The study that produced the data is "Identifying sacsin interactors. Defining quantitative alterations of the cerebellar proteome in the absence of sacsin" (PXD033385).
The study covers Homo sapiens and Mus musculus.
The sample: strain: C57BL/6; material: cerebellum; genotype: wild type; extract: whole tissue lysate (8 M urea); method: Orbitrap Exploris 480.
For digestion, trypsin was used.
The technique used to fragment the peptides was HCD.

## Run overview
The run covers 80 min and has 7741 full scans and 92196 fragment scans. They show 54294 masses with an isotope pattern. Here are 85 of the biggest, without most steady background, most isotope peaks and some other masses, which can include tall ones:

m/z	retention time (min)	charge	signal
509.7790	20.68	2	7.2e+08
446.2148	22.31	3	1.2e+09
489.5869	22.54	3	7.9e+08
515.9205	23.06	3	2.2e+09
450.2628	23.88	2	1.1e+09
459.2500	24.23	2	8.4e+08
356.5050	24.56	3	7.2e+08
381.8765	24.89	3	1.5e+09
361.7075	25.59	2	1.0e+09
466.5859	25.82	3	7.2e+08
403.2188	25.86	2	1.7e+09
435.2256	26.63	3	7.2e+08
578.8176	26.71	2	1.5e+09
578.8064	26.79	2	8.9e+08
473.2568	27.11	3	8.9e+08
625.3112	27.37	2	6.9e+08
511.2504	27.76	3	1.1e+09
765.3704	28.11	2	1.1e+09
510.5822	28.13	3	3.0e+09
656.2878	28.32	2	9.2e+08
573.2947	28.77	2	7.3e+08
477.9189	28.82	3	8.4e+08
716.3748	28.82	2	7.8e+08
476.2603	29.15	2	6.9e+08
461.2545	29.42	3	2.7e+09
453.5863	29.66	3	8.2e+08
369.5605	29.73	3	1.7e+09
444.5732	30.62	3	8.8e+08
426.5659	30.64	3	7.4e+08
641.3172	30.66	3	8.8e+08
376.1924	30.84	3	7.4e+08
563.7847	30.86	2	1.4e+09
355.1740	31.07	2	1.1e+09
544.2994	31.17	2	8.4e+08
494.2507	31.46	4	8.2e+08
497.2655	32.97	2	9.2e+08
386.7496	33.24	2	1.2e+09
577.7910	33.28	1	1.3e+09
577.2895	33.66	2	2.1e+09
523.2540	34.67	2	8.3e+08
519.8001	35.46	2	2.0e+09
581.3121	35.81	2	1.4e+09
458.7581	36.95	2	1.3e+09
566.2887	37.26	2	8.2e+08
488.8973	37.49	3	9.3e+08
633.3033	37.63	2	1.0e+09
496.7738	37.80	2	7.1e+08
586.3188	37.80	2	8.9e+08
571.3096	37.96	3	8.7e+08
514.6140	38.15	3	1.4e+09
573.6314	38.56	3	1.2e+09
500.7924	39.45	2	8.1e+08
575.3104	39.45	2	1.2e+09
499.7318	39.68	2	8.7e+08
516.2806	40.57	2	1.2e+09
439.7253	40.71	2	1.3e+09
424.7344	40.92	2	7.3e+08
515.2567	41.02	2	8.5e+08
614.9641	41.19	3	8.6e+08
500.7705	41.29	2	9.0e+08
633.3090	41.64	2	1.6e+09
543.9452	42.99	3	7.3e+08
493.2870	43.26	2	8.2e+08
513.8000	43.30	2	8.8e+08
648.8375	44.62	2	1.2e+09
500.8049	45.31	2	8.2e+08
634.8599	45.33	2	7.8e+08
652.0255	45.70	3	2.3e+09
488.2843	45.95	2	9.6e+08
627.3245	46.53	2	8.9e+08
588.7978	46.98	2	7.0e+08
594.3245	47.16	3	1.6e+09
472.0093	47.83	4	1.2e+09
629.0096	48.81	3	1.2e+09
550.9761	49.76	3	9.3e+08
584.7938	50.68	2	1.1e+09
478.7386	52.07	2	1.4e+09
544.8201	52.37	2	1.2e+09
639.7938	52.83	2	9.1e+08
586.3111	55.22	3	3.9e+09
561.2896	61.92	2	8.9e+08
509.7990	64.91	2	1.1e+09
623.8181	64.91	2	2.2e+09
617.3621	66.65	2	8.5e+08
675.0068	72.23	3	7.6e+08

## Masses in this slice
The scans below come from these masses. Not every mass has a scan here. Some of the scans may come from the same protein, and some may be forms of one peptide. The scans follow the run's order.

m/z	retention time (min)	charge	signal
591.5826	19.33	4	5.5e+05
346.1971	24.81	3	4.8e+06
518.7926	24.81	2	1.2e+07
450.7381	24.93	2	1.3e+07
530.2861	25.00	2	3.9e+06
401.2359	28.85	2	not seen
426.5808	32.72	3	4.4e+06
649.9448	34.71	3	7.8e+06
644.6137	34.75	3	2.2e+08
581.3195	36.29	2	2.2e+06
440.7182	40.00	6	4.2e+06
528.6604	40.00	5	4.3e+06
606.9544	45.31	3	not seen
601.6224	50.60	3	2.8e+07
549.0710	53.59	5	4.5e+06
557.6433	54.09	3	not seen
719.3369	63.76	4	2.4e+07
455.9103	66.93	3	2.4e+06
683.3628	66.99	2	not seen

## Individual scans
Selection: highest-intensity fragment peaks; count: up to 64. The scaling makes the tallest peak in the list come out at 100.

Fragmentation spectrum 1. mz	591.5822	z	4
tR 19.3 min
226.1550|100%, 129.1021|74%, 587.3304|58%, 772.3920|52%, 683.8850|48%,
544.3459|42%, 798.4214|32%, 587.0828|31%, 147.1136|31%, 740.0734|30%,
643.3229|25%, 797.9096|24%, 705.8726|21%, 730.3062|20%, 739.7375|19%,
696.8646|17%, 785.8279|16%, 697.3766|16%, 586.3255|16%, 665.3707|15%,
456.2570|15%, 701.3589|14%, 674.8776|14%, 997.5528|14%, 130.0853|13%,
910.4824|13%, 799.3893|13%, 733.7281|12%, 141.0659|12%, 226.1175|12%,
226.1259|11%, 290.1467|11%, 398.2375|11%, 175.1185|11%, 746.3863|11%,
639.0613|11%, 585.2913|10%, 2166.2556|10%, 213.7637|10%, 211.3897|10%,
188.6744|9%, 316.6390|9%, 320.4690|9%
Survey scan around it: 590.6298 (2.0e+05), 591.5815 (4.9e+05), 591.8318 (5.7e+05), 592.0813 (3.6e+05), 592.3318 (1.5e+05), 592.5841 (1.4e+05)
Assignments: y(1) +K (147.11), y(5) (544.35), y(13)^2+ (683.89), y(13)^3+ (456.26), y(19)^3+ (665.37), b(7) (701.36), b(8) +A (772.39), b(10) +PK (997.55), b(14)^2+ (705.87), b(16)^2+ +PS (797.91), b(18)^2+ +PK (910.48), b(22)^3+ (739.74), y(1)-H2O (129.10), y(1)-NH3 (130.09), y(13)-H2O^2+ (674.88), b(14)-H2O^2+ (696.86), p-H2O^4+ (587.08), p-NH3^4+ (587.33), int PQ (226.12), int PK (226.16), int KPAT (398.24), b(22)^3+ M+1 (740.07)
Proposed peptide: SGPKPFSAPKPQTSPSPKPATKK (90%)

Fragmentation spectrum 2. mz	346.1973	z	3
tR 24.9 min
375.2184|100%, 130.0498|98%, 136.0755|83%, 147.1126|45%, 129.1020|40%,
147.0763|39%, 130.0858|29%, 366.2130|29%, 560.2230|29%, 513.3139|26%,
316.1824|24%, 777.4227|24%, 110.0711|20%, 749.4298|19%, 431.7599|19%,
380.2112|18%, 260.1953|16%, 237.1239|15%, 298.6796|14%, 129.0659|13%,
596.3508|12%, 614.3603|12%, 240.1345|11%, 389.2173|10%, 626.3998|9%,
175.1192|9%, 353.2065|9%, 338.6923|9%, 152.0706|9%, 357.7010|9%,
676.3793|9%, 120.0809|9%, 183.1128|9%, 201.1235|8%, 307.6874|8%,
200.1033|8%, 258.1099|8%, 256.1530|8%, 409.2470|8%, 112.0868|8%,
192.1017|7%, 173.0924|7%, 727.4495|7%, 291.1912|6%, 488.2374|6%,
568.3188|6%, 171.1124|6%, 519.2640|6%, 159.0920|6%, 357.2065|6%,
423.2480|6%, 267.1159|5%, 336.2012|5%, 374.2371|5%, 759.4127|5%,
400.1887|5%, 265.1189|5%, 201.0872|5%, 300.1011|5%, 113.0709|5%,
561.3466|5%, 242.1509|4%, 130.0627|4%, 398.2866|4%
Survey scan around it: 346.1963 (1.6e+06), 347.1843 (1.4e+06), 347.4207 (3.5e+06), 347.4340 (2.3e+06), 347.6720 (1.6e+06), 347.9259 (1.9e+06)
Assignments: y(1) +Q (147.08), b(3) +RKL (398.29), b(4) +D (513.31), b(5) +T (614.36), b(5)^2+ (307.69), b(6) +Y (777.42), b(6)^2+ (389.22), y(1)-H2O (129.07), y(1)-NH3 (130.05), y(2)-H2O (242.15), b(5)-H2O (596.35), b(5)-H2O^2+ (298.68), b(6)-H2O (759.41), b(6)-H2O^2+ (380.21), a(6) (749.43), immonium R-NH3 (112.09), immonium Y (136.08)
Proposed peptide: RKLDTYLQ (95%)

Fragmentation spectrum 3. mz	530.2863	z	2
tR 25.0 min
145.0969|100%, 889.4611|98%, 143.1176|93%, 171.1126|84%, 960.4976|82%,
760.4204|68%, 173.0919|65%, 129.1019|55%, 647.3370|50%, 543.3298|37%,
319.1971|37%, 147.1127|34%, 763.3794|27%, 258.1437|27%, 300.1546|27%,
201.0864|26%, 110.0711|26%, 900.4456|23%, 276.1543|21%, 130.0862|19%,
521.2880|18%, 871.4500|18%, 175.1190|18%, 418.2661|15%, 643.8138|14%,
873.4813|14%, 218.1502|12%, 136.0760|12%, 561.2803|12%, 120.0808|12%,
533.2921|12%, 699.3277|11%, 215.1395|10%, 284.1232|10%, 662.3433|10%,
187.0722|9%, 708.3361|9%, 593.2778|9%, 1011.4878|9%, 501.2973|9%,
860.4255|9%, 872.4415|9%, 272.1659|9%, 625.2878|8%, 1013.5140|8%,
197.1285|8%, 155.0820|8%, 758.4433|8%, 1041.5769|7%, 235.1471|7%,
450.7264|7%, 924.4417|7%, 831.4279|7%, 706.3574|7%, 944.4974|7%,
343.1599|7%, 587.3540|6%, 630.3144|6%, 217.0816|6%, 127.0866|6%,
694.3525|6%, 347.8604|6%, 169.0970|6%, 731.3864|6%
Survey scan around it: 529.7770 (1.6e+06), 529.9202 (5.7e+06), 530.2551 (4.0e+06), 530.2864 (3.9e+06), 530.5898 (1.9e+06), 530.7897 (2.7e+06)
Assignments: y(1) +K (147.11), y(2) +A (218.15), y(3) +T (319.20), y(4) +V (418.27), y(5) +D (533.29), y(6) +N (647.34), y(7) +L (760.42), y(8) +E (889.46), y(9) +A (960.50), b(2) +VA (171.11), b(3) +E (300.15), y(1)-H2O (129.10), y(1)-NH3 (130.09), y(5)-H2O^2+ (258.14), y(6)-NH3 (630.31), y(8)-H2O (871.45), y(8)-NH3 (872.44), b(6)-NH3 (625.29), a(2) (143.12), int TA-CO (145.10), int TA-H2O (155.08), int TA (173.09), int AE (201.09), int LND (343.16)
Proposed peptide: VAELNDVTAK (99%)
Probable co-eluting peptide: TGRVM(ox)LGETNPADSKPGTIR (4+), giving y(1) (175.12), b(5) (561.28), b(7) (731.39), b(8) (860.43), y(8) (873.48)

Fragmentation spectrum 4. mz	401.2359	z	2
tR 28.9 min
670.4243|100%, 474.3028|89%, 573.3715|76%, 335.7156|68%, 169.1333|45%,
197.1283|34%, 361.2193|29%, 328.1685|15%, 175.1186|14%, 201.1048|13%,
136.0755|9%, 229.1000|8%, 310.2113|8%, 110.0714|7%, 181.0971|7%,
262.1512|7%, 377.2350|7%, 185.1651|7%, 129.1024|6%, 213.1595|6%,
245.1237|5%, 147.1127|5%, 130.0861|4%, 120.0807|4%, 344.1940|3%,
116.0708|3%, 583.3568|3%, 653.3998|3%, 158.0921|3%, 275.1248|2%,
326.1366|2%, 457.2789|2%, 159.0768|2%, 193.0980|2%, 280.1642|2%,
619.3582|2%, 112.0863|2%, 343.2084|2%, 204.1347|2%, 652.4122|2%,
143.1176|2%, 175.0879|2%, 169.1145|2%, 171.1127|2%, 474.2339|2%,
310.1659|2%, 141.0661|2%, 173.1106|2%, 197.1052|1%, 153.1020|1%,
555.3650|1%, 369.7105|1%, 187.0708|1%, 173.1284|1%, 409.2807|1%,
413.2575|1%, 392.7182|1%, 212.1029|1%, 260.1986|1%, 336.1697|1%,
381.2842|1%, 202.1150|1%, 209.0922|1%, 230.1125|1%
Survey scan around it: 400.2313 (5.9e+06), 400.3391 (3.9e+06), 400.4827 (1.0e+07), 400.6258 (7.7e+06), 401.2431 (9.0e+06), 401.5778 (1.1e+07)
Assignments: y(1) +R (175.12), y(2) +S (262.15), y(3) +V (361.22), y(4) +I (474.30), y(5) +V (573.37), y(6) +P (670.42), y(6)^2+ (335.72), b(2) +MP (229.10), b(3) +V (328.17), y(1)-NH3 (158.09), y(2)-NH3 (245.12), y(3)-H2O (343.21), y(3)-NH3 (344.19), y(4)-NH3 (457.28), y(5)-H2O (555.37), y(6)-H2O (652.41), y(6)-NH3 (653.40), a(2) (201.10), p-NH3^2+ (392.72), int PV-CO (169.13), int VI-CO (185.17), int PV (197.13), int VI (213.16), int PVI (310.21), int PVIV (409.28), immonium R-NH3 (112.09)
Proposed peptide: MPVIVSR (99%)

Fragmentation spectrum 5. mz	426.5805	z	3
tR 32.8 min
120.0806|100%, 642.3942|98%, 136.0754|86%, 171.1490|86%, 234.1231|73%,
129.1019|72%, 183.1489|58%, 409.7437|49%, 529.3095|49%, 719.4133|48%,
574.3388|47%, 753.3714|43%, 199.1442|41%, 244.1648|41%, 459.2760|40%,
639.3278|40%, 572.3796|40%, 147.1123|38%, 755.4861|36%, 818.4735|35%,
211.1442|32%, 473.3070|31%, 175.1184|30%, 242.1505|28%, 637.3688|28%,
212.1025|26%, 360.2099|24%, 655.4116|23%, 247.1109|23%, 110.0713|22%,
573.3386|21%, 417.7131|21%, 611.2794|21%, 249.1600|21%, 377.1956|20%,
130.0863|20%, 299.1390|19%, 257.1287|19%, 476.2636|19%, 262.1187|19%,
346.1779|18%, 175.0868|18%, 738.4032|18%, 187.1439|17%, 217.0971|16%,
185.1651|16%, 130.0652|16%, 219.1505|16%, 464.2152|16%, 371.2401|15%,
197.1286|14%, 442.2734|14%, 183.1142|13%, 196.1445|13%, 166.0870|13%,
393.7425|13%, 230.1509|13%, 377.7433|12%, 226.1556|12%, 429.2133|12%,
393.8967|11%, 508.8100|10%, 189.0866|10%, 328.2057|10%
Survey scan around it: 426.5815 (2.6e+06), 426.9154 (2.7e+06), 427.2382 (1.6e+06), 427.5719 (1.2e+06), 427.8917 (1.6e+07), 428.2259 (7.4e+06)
Assignments: y(1) +K (147.11), y(2) +P (244.16), y(4) +TK (473.31), y(5) +V (572.38), y(6) +M(ox) (719.41), y(6)^2+ (360.21), y(7) +V (818.47), y(7)^2+ (409.74), y(8)^2+ +V (459.28), y(9)^2+ +V (508.81), b(2) +NF (262.12), y(1)-H2O (129.10), y(1)-NH3 (130.09), y(2)-H2O (226.16), y(6)-CH4SO (655.41), y(7)-CH4SO^2+ (377.74), y(10)-H2O^2+ (573.34), a(2) (234.12), int VVM(ox) (346.18), immonium F (120.08)
Proposed peptide: NFVVVM(ox)VTKPK (99%)

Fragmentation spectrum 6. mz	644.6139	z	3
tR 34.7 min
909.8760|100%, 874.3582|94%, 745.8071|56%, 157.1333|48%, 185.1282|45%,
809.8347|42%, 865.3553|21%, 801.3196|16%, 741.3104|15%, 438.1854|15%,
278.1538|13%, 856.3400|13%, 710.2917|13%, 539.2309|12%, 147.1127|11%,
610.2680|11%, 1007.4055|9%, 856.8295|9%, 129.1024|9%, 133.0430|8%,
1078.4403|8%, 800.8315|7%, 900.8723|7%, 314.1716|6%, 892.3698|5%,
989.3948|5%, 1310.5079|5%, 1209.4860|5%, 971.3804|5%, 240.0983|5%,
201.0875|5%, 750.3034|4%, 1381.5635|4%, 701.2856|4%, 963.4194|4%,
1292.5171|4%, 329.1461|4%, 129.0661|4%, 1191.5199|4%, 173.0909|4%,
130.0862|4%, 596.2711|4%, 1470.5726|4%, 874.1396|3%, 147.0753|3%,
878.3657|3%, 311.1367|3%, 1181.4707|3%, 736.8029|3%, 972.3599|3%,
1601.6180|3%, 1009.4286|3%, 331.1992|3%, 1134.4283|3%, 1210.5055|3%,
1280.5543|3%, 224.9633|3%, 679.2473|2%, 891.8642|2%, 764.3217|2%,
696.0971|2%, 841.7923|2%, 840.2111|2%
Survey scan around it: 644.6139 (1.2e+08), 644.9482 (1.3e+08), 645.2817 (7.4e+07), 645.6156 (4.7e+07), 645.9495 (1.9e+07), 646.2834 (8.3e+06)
Assignments: y(1) +K (147.11), y(2) +M (278.15), y(3) +C(cam) (438.19), y(4) +T (539.23), y(5) +A (610.27), y(6) +M (741.31), y(7) +D (856.34), y(9) +YD (1134.43), y(11)^2+ +ER (710.29), y(12)^2+ +A (745.81), y(13)^2+ +Q (809.83), y(14)^2+ +E (874.36), y(15)^2+ +A (909.88), b(2) +LA (185.13), b(3) +E (314.17), b(10) (1191.52), b(10)^2+ (596.27), y(1)-H2O (129.10), y(1)-NH3 (130.09), y(11)-H2O^2+ (701.29), y(12)-H2O^2+ (736.80), y(13)-H2O^2+ (800.83), y(13)-NH3^2+ (801.32), y(14)-H2O^2+ (865.36), y(15)-H2O^2+ (900.87), a(2) (157.13), int AT (173.09), int AE (201.09), int AEQ-H2O (311.14), int AEQ (329.15), immonium C(cam) (133.04)
Proposed peptide: LAEQAERYDDMATC(cam)MK (99%)

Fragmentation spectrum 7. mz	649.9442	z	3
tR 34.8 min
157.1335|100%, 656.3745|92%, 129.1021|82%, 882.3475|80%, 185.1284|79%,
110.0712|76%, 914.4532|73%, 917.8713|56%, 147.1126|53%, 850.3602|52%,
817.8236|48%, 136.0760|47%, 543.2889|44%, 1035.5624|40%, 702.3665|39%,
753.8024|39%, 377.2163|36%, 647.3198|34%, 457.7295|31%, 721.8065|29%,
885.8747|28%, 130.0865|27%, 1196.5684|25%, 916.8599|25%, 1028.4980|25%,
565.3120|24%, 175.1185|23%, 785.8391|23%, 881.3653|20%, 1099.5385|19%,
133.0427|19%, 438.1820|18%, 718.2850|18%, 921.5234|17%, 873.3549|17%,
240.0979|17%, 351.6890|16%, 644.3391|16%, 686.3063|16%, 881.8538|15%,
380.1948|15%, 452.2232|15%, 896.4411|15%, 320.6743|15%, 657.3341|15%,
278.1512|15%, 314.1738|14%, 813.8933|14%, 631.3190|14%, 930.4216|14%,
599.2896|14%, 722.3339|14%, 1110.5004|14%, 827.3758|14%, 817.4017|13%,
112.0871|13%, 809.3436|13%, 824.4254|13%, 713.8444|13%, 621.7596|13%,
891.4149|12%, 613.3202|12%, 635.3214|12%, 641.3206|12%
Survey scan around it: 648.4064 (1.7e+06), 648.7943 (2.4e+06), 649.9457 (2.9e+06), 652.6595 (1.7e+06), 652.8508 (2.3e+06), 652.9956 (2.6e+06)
Compared with scan 6, this peptide measures about 15.99 Da heavier. The peaks in common include that scan's b(2), b(3), y(1), y(2) and y(3). Moved by the same mass, divided by the ion's charge: that scan's y(11)^2+ to 718.29, y(12)^2+ to 753.80, y(13)^2+ to 817.82, y(14)^2+ to 882.35, y(15)^2+ to 917.87.
Assignments: y(1) +K (147.11), y(2) +M (278.15), y(3) +C(cam) (438.18), y(11)^2+ (718.29), y(12)^2+ +A (753.80), y(13)^2+ +Q (817.82), y(14)^2+ +E (882.35), y(15)^2+ +A (917.87), b(2) +LA (185.13), b(3) +E (314.17), y(1)-H2O (129.10), y(1)-NH3 (130.09), y(12)-CH4SO^2+ (721.81), y(14)-H2O^2+ (873.35), y(15)-CH4SO^2+ (885.87), a(2) (157.13), immonium R-NH3 (112.09), immonium C(cam) (133.04), immonium Y (136.08)
Proposed peptide: LAEQAERYDDM(ox)ATC(cam)MK (99%)
Probable co-eluting peptide: SRIADLPPANPDHIGGYR (3+), giving y(1) (175.12), y(4) (452.22), b(5) (543.29), b(6) (656.37), y(6) (702.37)

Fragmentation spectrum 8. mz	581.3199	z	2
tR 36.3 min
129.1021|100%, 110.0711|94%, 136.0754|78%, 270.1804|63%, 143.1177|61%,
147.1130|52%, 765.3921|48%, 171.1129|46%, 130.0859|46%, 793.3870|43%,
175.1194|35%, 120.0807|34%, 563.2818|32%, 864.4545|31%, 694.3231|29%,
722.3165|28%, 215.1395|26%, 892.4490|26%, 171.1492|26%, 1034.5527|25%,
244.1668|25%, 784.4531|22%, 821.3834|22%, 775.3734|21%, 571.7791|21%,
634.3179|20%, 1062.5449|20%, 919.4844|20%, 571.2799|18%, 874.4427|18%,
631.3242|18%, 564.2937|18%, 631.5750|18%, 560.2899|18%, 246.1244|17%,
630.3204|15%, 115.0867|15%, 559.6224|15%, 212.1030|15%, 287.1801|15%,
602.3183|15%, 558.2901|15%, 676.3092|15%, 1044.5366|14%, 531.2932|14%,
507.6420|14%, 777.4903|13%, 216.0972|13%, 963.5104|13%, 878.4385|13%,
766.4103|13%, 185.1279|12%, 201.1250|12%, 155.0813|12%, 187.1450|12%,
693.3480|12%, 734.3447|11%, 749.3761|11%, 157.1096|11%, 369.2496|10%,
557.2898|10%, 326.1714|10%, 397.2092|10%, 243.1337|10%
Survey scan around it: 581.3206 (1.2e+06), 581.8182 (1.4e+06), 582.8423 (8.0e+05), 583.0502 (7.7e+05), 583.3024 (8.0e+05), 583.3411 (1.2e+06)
Assignments: none made
Proposed peptide: no reliable match

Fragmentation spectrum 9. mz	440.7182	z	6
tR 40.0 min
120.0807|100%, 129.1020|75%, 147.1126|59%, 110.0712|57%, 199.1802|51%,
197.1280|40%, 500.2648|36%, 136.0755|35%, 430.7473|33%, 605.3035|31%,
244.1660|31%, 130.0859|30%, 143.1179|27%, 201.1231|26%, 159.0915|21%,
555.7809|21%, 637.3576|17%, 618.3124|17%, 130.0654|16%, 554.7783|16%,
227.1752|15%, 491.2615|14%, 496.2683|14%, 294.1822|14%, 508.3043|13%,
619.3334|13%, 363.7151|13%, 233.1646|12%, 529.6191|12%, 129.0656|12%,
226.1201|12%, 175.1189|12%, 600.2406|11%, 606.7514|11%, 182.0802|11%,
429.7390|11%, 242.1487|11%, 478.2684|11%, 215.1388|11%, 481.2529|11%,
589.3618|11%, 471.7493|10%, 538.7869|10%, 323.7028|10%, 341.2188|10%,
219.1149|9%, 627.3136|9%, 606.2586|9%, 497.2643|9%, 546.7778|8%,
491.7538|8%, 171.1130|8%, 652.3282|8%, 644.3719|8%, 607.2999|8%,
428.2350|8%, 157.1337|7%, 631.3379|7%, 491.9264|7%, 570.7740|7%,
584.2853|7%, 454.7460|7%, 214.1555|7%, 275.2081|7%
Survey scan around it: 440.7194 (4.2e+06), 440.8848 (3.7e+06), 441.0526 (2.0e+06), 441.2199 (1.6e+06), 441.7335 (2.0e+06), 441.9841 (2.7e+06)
Assignments: y(1) +K (147.11), y(2) +K (275.21), y(5) +TVN (589.36), y(5)^3+ (197.13), y(6)^2+ +H (363.72), y(7)^2+ +E (428.24), y(8)^2+ +S (471.75), y(9)^2+ +G (500.26), b(2) +LI (227.18), b(10)^2+ (627.31), y(1)-H2O (129.10), y(1)-NH3 (130.09), y(9)-H2O^2+ (491.26), y(9)-NH3^2+ (491.75), y(10)-NH3^2+ (555.78), y(11)-NH3^2+ (584.29), b(8)-NH3^2+ (546.78), b(10)-H2O^2+ (618.31), a(2) (199.18), int TV (201.12), int IQ-CO (214.16), int IQ (242.15), immonium H (110.07), immonium F (120.08), immonium W (159.09)
Proposed peptide: LIQFHFHWGSSDGQGSEHTVNKK (90%)

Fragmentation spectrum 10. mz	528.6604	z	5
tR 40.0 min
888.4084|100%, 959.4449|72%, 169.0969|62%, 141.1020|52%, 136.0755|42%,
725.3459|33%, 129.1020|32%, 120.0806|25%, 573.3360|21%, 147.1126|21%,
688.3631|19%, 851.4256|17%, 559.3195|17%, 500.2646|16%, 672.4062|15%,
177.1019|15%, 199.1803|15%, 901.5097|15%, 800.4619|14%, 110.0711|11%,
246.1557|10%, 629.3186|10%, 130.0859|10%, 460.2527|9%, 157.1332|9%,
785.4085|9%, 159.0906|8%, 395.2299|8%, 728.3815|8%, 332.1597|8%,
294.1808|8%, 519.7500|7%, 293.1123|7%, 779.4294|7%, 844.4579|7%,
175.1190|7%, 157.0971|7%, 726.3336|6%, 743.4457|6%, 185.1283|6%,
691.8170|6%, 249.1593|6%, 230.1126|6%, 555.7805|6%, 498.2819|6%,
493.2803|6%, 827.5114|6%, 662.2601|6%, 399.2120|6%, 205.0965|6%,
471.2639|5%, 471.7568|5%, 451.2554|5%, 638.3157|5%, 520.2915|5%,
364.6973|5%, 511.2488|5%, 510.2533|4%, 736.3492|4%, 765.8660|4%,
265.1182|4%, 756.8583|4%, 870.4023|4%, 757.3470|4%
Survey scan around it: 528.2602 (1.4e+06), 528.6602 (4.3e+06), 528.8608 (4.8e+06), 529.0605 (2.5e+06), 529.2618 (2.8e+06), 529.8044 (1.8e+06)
The same neutral mass as scan 9, at another charge and at about the same time. Shared peaks include scan 9's y(1), y(8)^2+ and y(9)^2+.
Assignments: y(1) +K (147.11), y(8)^2+ (471.76), y(9)^2+ +G (500.26), y(15)^2+ (765.87), b(13)^2+ (756.86), y(1)-H2O (129.10), y(1)-NH3 (130.09), y(10)-NH3^2+ (555.78), y(15)-NH3^2+ (757.35), a(2) (199.18), immonium H (110.07), immonium F (120.08), immonium W (159.09)
Proposed peptide: LIQFHFHWGSSDGQGSEHTVNKK (60%) or anything else (40%)
Probable co-eluting peptide: GVTGAVGEVLR (2+), giving b(2) (157.10), y(1) (175.12), y(5) (573.34), y(6) (672.41), y(7) (743.45), y(8) (800.46), y(9) (901.51)

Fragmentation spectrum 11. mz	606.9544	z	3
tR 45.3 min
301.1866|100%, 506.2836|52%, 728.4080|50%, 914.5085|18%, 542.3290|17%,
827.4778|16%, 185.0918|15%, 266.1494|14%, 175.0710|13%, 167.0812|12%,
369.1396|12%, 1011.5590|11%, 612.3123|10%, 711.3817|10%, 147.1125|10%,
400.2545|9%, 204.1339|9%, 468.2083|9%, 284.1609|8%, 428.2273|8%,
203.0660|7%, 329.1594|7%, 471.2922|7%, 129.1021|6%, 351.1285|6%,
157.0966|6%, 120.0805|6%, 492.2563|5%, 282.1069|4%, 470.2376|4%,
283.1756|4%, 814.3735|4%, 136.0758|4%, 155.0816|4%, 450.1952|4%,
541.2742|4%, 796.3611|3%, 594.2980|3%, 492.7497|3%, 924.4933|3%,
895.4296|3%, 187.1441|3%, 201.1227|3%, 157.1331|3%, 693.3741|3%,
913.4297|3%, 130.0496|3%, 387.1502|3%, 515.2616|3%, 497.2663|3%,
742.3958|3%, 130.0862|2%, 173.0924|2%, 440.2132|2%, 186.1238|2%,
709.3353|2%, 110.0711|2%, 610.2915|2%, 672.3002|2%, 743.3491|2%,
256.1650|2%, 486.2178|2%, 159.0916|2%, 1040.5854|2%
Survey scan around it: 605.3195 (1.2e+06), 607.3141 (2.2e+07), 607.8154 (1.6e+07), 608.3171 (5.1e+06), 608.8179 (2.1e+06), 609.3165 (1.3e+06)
Assignments: y(1) +K (147.11), y(8) (1040.59), y(1)-H2O (129.10), y(1)-NH3 (130.09), immonium F (120.08), immonium Y (136.08)
Proposed peptide: EMNDAAM(ox)FYTNRVLK (55%) or anything else (45%)
Probable co-eluting peptide: DSPSVWAAVPGK (2+), giving b(2) (203.07), y(2) (204.13), y(3) (301.19), b(4) (387.15), y(4) (400.25), y(5) (471.29), b(5) (486.22), y(6) (542.33), b(6) (672.30), y(7) (728.41), b(8) (814.37), y(8) (827.48), y(9) (914.51), y(10) (1011.56)

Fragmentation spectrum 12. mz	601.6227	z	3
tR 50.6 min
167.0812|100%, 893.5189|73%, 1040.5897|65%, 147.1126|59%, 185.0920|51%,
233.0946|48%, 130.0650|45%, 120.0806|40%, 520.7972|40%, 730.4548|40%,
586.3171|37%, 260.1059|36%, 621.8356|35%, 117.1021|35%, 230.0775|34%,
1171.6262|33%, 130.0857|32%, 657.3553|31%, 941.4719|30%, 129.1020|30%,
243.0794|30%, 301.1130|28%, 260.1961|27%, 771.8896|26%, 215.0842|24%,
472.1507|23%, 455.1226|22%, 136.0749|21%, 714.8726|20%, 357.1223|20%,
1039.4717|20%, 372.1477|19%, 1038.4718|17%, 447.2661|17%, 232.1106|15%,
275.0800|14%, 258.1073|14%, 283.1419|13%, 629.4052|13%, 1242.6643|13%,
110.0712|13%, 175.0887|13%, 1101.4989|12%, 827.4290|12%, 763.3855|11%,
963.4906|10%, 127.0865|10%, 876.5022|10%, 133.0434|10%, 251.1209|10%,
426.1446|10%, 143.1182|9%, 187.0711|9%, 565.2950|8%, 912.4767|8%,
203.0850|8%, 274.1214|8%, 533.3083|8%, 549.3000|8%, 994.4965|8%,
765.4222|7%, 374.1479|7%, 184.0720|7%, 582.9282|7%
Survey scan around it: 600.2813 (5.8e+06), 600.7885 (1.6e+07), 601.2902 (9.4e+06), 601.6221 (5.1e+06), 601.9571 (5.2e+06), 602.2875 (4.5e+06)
Assignments: y(1) +K (147.11), y(2) +L (260.20), y(5) +NRV (629.41), y(6) +T (730.45), y(7) +Y (893.52), y(7)^2+ (447.27), y(8) +F (1040.59), y(8)^2+ (520.80), y(9) +M (1171.63), y(9)^2+ (586.32), y(10) +A (1242.66), y(10)^2+ (621.84), y(11)^2+ +A (657.36), y(12)^2+ +D (714.87), y(13)^2+ +N (771.89), y(1)-H2O (129.10), y(1)-NH3 (130.09), b(2)-H2O (243.08), b(3)-H2O (357.12), b(4)-H2O (472.15), a(2) (233.09), int AM-CO (175.09), int DA (187.07), int AM (203.09), int ND (230.08), int DAA (258.11), int AAM (274.12), int NDA (301.11), int NDAA (372.15), immonium F (120.08), immonium Y (136.07)
Proposed peptide: EMNDAAMFYTNRVLK (99%)

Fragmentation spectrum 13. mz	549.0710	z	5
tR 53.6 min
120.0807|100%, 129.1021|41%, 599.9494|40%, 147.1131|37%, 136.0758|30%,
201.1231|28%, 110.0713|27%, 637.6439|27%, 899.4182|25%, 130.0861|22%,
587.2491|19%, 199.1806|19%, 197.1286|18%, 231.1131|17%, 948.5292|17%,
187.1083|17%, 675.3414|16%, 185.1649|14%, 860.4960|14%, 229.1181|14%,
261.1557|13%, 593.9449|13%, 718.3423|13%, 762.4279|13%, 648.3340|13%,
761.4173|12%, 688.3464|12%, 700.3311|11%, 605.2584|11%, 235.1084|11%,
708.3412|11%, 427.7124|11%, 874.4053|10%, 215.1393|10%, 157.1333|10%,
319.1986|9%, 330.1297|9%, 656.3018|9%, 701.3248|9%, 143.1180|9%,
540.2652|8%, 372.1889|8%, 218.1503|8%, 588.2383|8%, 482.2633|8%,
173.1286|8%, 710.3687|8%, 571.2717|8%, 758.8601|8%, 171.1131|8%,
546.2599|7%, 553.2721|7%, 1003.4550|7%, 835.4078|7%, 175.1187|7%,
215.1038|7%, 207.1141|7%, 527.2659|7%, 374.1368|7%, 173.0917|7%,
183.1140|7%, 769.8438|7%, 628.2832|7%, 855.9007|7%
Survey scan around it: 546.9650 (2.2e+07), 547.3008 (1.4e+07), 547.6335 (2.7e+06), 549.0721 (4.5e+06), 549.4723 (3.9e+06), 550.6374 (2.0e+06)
Assignments: y(1) +K (147.11), y(2) +N (261.16), y(5) +EHE (656.30), y(7) +AF (874.41), y(8) +E (1003.46), y(11)^2+ +HKF (708.34), y(12)^2+ +T (758.86), y(14)^2+ +GH (855.90), y(15)^2+ +S (899.42), y(15)^3+ (599.95), y(16)^3+ +I (637.64), y(17)^3+ +L (675.34), b(5) (605.26), b(6) +I (718.34), y(1)-H2O (129.10), y(1)-NH3 (130.09), y(3)-H2O (372.19), b(3)-NH3 (374.14), b(5)-H2O (587.25), b(5)-NH3 (588.24), b(6)-H2O (700.33), int IS-CO (173.13), int IS-H2O (183.11), int DV-CO (187.11), int IS (201.12), int DV (215.10), int DI (229.12), int DVD (330.13), immonium H (110.07), immonium F (120.08)
Proposed peptide: QFDVDILISGHTHKFEAFEHENK (99%)

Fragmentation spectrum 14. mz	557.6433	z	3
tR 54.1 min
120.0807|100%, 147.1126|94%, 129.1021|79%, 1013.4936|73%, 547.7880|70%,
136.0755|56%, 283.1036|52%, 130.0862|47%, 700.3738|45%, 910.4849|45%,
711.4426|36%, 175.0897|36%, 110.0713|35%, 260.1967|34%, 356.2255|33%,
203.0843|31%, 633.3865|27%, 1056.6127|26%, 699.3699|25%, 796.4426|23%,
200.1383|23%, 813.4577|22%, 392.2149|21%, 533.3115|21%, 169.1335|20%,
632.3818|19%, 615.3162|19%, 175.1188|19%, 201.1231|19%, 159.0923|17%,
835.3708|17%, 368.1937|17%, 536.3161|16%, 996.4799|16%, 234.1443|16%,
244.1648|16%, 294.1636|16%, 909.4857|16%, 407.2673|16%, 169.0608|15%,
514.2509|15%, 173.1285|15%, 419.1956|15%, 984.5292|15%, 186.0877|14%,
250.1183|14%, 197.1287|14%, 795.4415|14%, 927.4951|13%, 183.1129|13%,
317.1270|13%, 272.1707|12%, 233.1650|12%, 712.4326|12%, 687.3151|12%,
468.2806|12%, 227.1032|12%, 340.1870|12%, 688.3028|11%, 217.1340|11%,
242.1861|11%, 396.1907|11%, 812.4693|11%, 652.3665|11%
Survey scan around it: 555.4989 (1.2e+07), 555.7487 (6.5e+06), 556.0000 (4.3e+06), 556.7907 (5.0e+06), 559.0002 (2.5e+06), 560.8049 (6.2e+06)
Assignments: y(1) +K (147.11), y(2) +P (244.16), y(6) (711.44), y(6)^2+ (356.23), y(9) +PFT (1056.61), b(2) +LS (201.12), b(4) +AM(ox) (419.20), b(6) +PV (615.32), y(1)-H2O (129.10), y(1)-NH3 (130.09), b(2)-H2O (183.11), b(8)-CH4SO (795.44), a(2) (173.13), int PEL (340.19), int PELK (468.28), immonium F (120.08)
Proposed peptide: LSAM(ox)PVPFTPELKPK (99%)

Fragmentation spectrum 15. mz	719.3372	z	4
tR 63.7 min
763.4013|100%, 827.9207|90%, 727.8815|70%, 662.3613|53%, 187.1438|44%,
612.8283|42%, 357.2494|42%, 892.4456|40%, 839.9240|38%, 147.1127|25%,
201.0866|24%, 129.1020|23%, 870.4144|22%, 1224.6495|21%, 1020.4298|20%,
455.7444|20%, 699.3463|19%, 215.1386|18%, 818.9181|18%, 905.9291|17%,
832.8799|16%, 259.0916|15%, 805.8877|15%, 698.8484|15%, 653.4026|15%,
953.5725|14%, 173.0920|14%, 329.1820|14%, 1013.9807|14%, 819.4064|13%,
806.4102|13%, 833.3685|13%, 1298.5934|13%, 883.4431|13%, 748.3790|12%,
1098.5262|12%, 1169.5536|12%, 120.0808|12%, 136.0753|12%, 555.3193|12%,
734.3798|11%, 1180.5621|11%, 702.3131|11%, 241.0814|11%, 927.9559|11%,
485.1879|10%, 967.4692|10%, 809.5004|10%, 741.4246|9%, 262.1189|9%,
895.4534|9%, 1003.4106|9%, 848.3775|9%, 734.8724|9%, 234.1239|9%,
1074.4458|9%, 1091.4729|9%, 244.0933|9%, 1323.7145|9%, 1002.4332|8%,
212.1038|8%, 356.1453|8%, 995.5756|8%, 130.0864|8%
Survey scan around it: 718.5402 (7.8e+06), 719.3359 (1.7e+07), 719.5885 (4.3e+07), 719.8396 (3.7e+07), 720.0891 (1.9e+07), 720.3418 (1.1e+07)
Assignments: y(1) +K (147.11), y(3) +PL (357.25), y(6) +PAQ (653.40), y(7) +R (809.50), y(8) +W (995.58), y(9)^2+ +N (555.32), y(10) +D (1224.65), y(10)^2+ (612.83), y(11) +V (1323.71), y(11)^2+ (662.36), y(12)^2+ +M (727.88), y(13)^2+ +A (763.40), y(14)^2+ +E (827.92), y(15)^2+ +E (892.45), y(16)^2+ +A (927.96), y(18)^2+ +GD (1013.98), b(2) +TL (215.14), b(3) +N (329.18), b(7) (848.38), b(9) +GD (1020.43), b(10) +A (1091.47), y(1)-H2O (129.10), y(1)-NH3 (130.09), y(14)-H2O^2+ (818.92), y(14)-NH3^2+ (819.41), y(15)-H2O^2+ (883.44), b(6)-NH3 (702.31), b(10)-NH3 (1074.45), a(2) (187.14), int AE-CO (173.09), int AE (201.09), int NF-CO (234.12), int EE-H2O (241.08), int NE (244.09), int EE (259.09), int NF (262.12), immonium F (120.08)
Proposed peptide: TLNFNEEGDAEEAMVDNWRPAQPLK (99%)

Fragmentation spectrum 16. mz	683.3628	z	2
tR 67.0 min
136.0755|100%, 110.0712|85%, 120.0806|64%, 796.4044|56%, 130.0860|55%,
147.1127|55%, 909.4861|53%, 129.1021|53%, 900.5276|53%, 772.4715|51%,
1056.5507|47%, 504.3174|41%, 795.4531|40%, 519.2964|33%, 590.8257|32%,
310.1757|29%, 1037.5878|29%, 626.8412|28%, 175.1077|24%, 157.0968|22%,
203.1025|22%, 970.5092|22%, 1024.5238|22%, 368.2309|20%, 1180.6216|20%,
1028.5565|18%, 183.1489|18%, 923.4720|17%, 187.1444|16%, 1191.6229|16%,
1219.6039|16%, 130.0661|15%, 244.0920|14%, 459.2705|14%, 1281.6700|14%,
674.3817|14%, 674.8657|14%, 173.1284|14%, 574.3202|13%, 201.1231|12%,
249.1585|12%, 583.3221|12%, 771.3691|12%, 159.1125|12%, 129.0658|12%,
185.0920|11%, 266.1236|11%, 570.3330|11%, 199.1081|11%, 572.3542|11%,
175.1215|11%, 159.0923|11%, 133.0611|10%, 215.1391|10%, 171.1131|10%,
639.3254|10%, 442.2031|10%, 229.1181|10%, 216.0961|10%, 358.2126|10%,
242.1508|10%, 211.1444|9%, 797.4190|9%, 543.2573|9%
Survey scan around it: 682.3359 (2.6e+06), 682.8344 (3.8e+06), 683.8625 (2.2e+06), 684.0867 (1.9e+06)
Assignments: y(1) +K (147.11), y(2) +Y (310.18), y(4) +LF (570.33), b(6) (796.40), b(7) +L (909.49), b(8) +F (1056.55), b(9) +Y (1219.60), y(1)-H2O (129.10), y(1)-NH3 (130.09), a(8) (1028.56), a(9) (1191.62), immonium F (120.08), immonium Y (136.08)
Proposed peptide: TRYIFDLFYK (90%)

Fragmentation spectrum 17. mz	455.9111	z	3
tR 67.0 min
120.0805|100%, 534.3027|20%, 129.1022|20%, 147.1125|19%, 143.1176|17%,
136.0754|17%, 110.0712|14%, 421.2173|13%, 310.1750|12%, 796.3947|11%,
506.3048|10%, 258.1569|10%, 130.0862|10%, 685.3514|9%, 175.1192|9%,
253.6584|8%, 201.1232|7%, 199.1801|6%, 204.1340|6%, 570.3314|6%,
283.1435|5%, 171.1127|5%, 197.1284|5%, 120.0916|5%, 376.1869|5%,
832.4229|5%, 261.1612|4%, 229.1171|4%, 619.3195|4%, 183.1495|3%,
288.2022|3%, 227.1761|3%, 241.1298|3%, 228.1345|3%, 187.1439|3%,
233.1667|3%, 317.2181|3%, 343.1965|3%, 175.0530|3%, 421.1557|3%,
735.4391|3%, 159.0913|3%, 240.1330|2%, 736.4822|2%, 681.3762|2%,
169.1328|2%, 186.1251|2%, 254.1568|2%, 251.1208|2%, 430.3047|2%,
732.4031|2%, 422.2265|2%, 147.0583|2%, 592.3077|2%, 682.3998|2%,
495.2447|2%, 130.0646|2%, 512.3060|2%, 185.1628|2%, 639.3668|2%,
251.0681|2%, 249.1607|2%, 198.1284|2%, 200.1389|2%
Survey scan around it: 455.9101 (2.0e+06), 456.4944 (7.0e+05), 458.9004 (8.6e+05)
Same neutral mass as scan 16, in a different charge state and at about the same time. Shared peaks include that scan's b(6), y(1), y(2) and y(4).
Assignments: y(1) +K (147.11), y(2) +Y (310.18), y(4) +LF (570.33), y(5) +D (685.35), y(6) +F (832.42), y(9)^3+ +RYI (422.23), b(2) +TR (258.16), b(3) +Y (421.22), b(4) +I (534.30), b(5) +F (681.38), b(6) +D (796.39), y(1)-H2O (129.10), y(1)-NH3 (130.09), b(2)-NH3 (241.13), a(4) (506.30), int DL-CO (201.12), int DL (229.12), int IF-CO (233.17), int IF (261.16), int IFD (376.19), immonium F (120.08), immonium Y (136.08)
Proposed peptide: TRYIFDLFYK (99%)

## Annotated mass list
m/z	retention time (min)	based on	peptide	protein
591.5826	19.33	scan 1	SGPKPFSAPKPQTSPSPKPATKK	Cap1
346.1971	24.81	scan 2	RKLDTYLQ	Gyg1
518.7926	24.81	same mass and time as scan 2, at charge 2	RKLDTYLQ	Gyg1
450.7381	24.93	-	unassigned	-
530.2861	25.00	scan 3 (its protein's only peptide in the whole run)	VAELNDVTAK	Rnf141 (rests on one peptide)
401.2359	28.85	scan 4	MPVIVSR	Ptpn4
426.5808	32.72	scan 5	NFVVVM(ox)VTKPK	Rad23b
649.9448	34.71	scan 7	LAEQAERYDDM(ox)ATC(cam)MK	Ywhaq
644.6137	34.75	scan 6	LAEQAERYDDMATC(cam)MK	Ywhaq
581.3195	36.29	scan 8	unassigned	-
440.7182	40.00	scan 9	LIQFHFHWGSSDGQGSEHTVNKK	Ca2
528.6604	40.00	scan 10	LIQFHFHWGSSDGQGSEHTVNKK (uncertain)	Ca2, if the peptide is right
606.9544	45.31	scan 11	EMNDAAM(ox)FYTNRVLK (uncertain)	Cap1, if the peptide is right
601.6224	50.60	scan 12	EMNDAAMFYTNRVLK	Cap1
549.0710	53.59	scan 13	QFDVDILISGHTHKFEAFEHENK	Vps29
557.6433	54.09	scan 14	LSAM(ox)PVPFTPELKPK	Hmgn5
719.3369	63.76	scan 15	TLNFNEEGDAEEAMVDNWRPAQPLK	Ca2
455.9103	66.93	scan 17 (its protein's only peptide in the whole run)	TRYIFDLFYK	Bud31 (rests on one peptide)
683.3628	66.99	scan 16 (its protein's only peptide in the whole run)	TRYIFDLFYK	Bud31 (rests on one peptide)

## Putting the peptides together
- Scans 1 and 12: 2 peptides of Adenylyl cyclase-associated protein 1 (Cap1, P40124). These scans cover residues 155-169 and 294-316 of its 474 residues. Scan 11 may belong here too.
- Scans 9 and 15: 2 peptides of Carbonic anhydrase 2 (Ca2, P00920). These scans cover residues 90-112 and 227-251 of its 260 residues. Scan 10 may belong here too.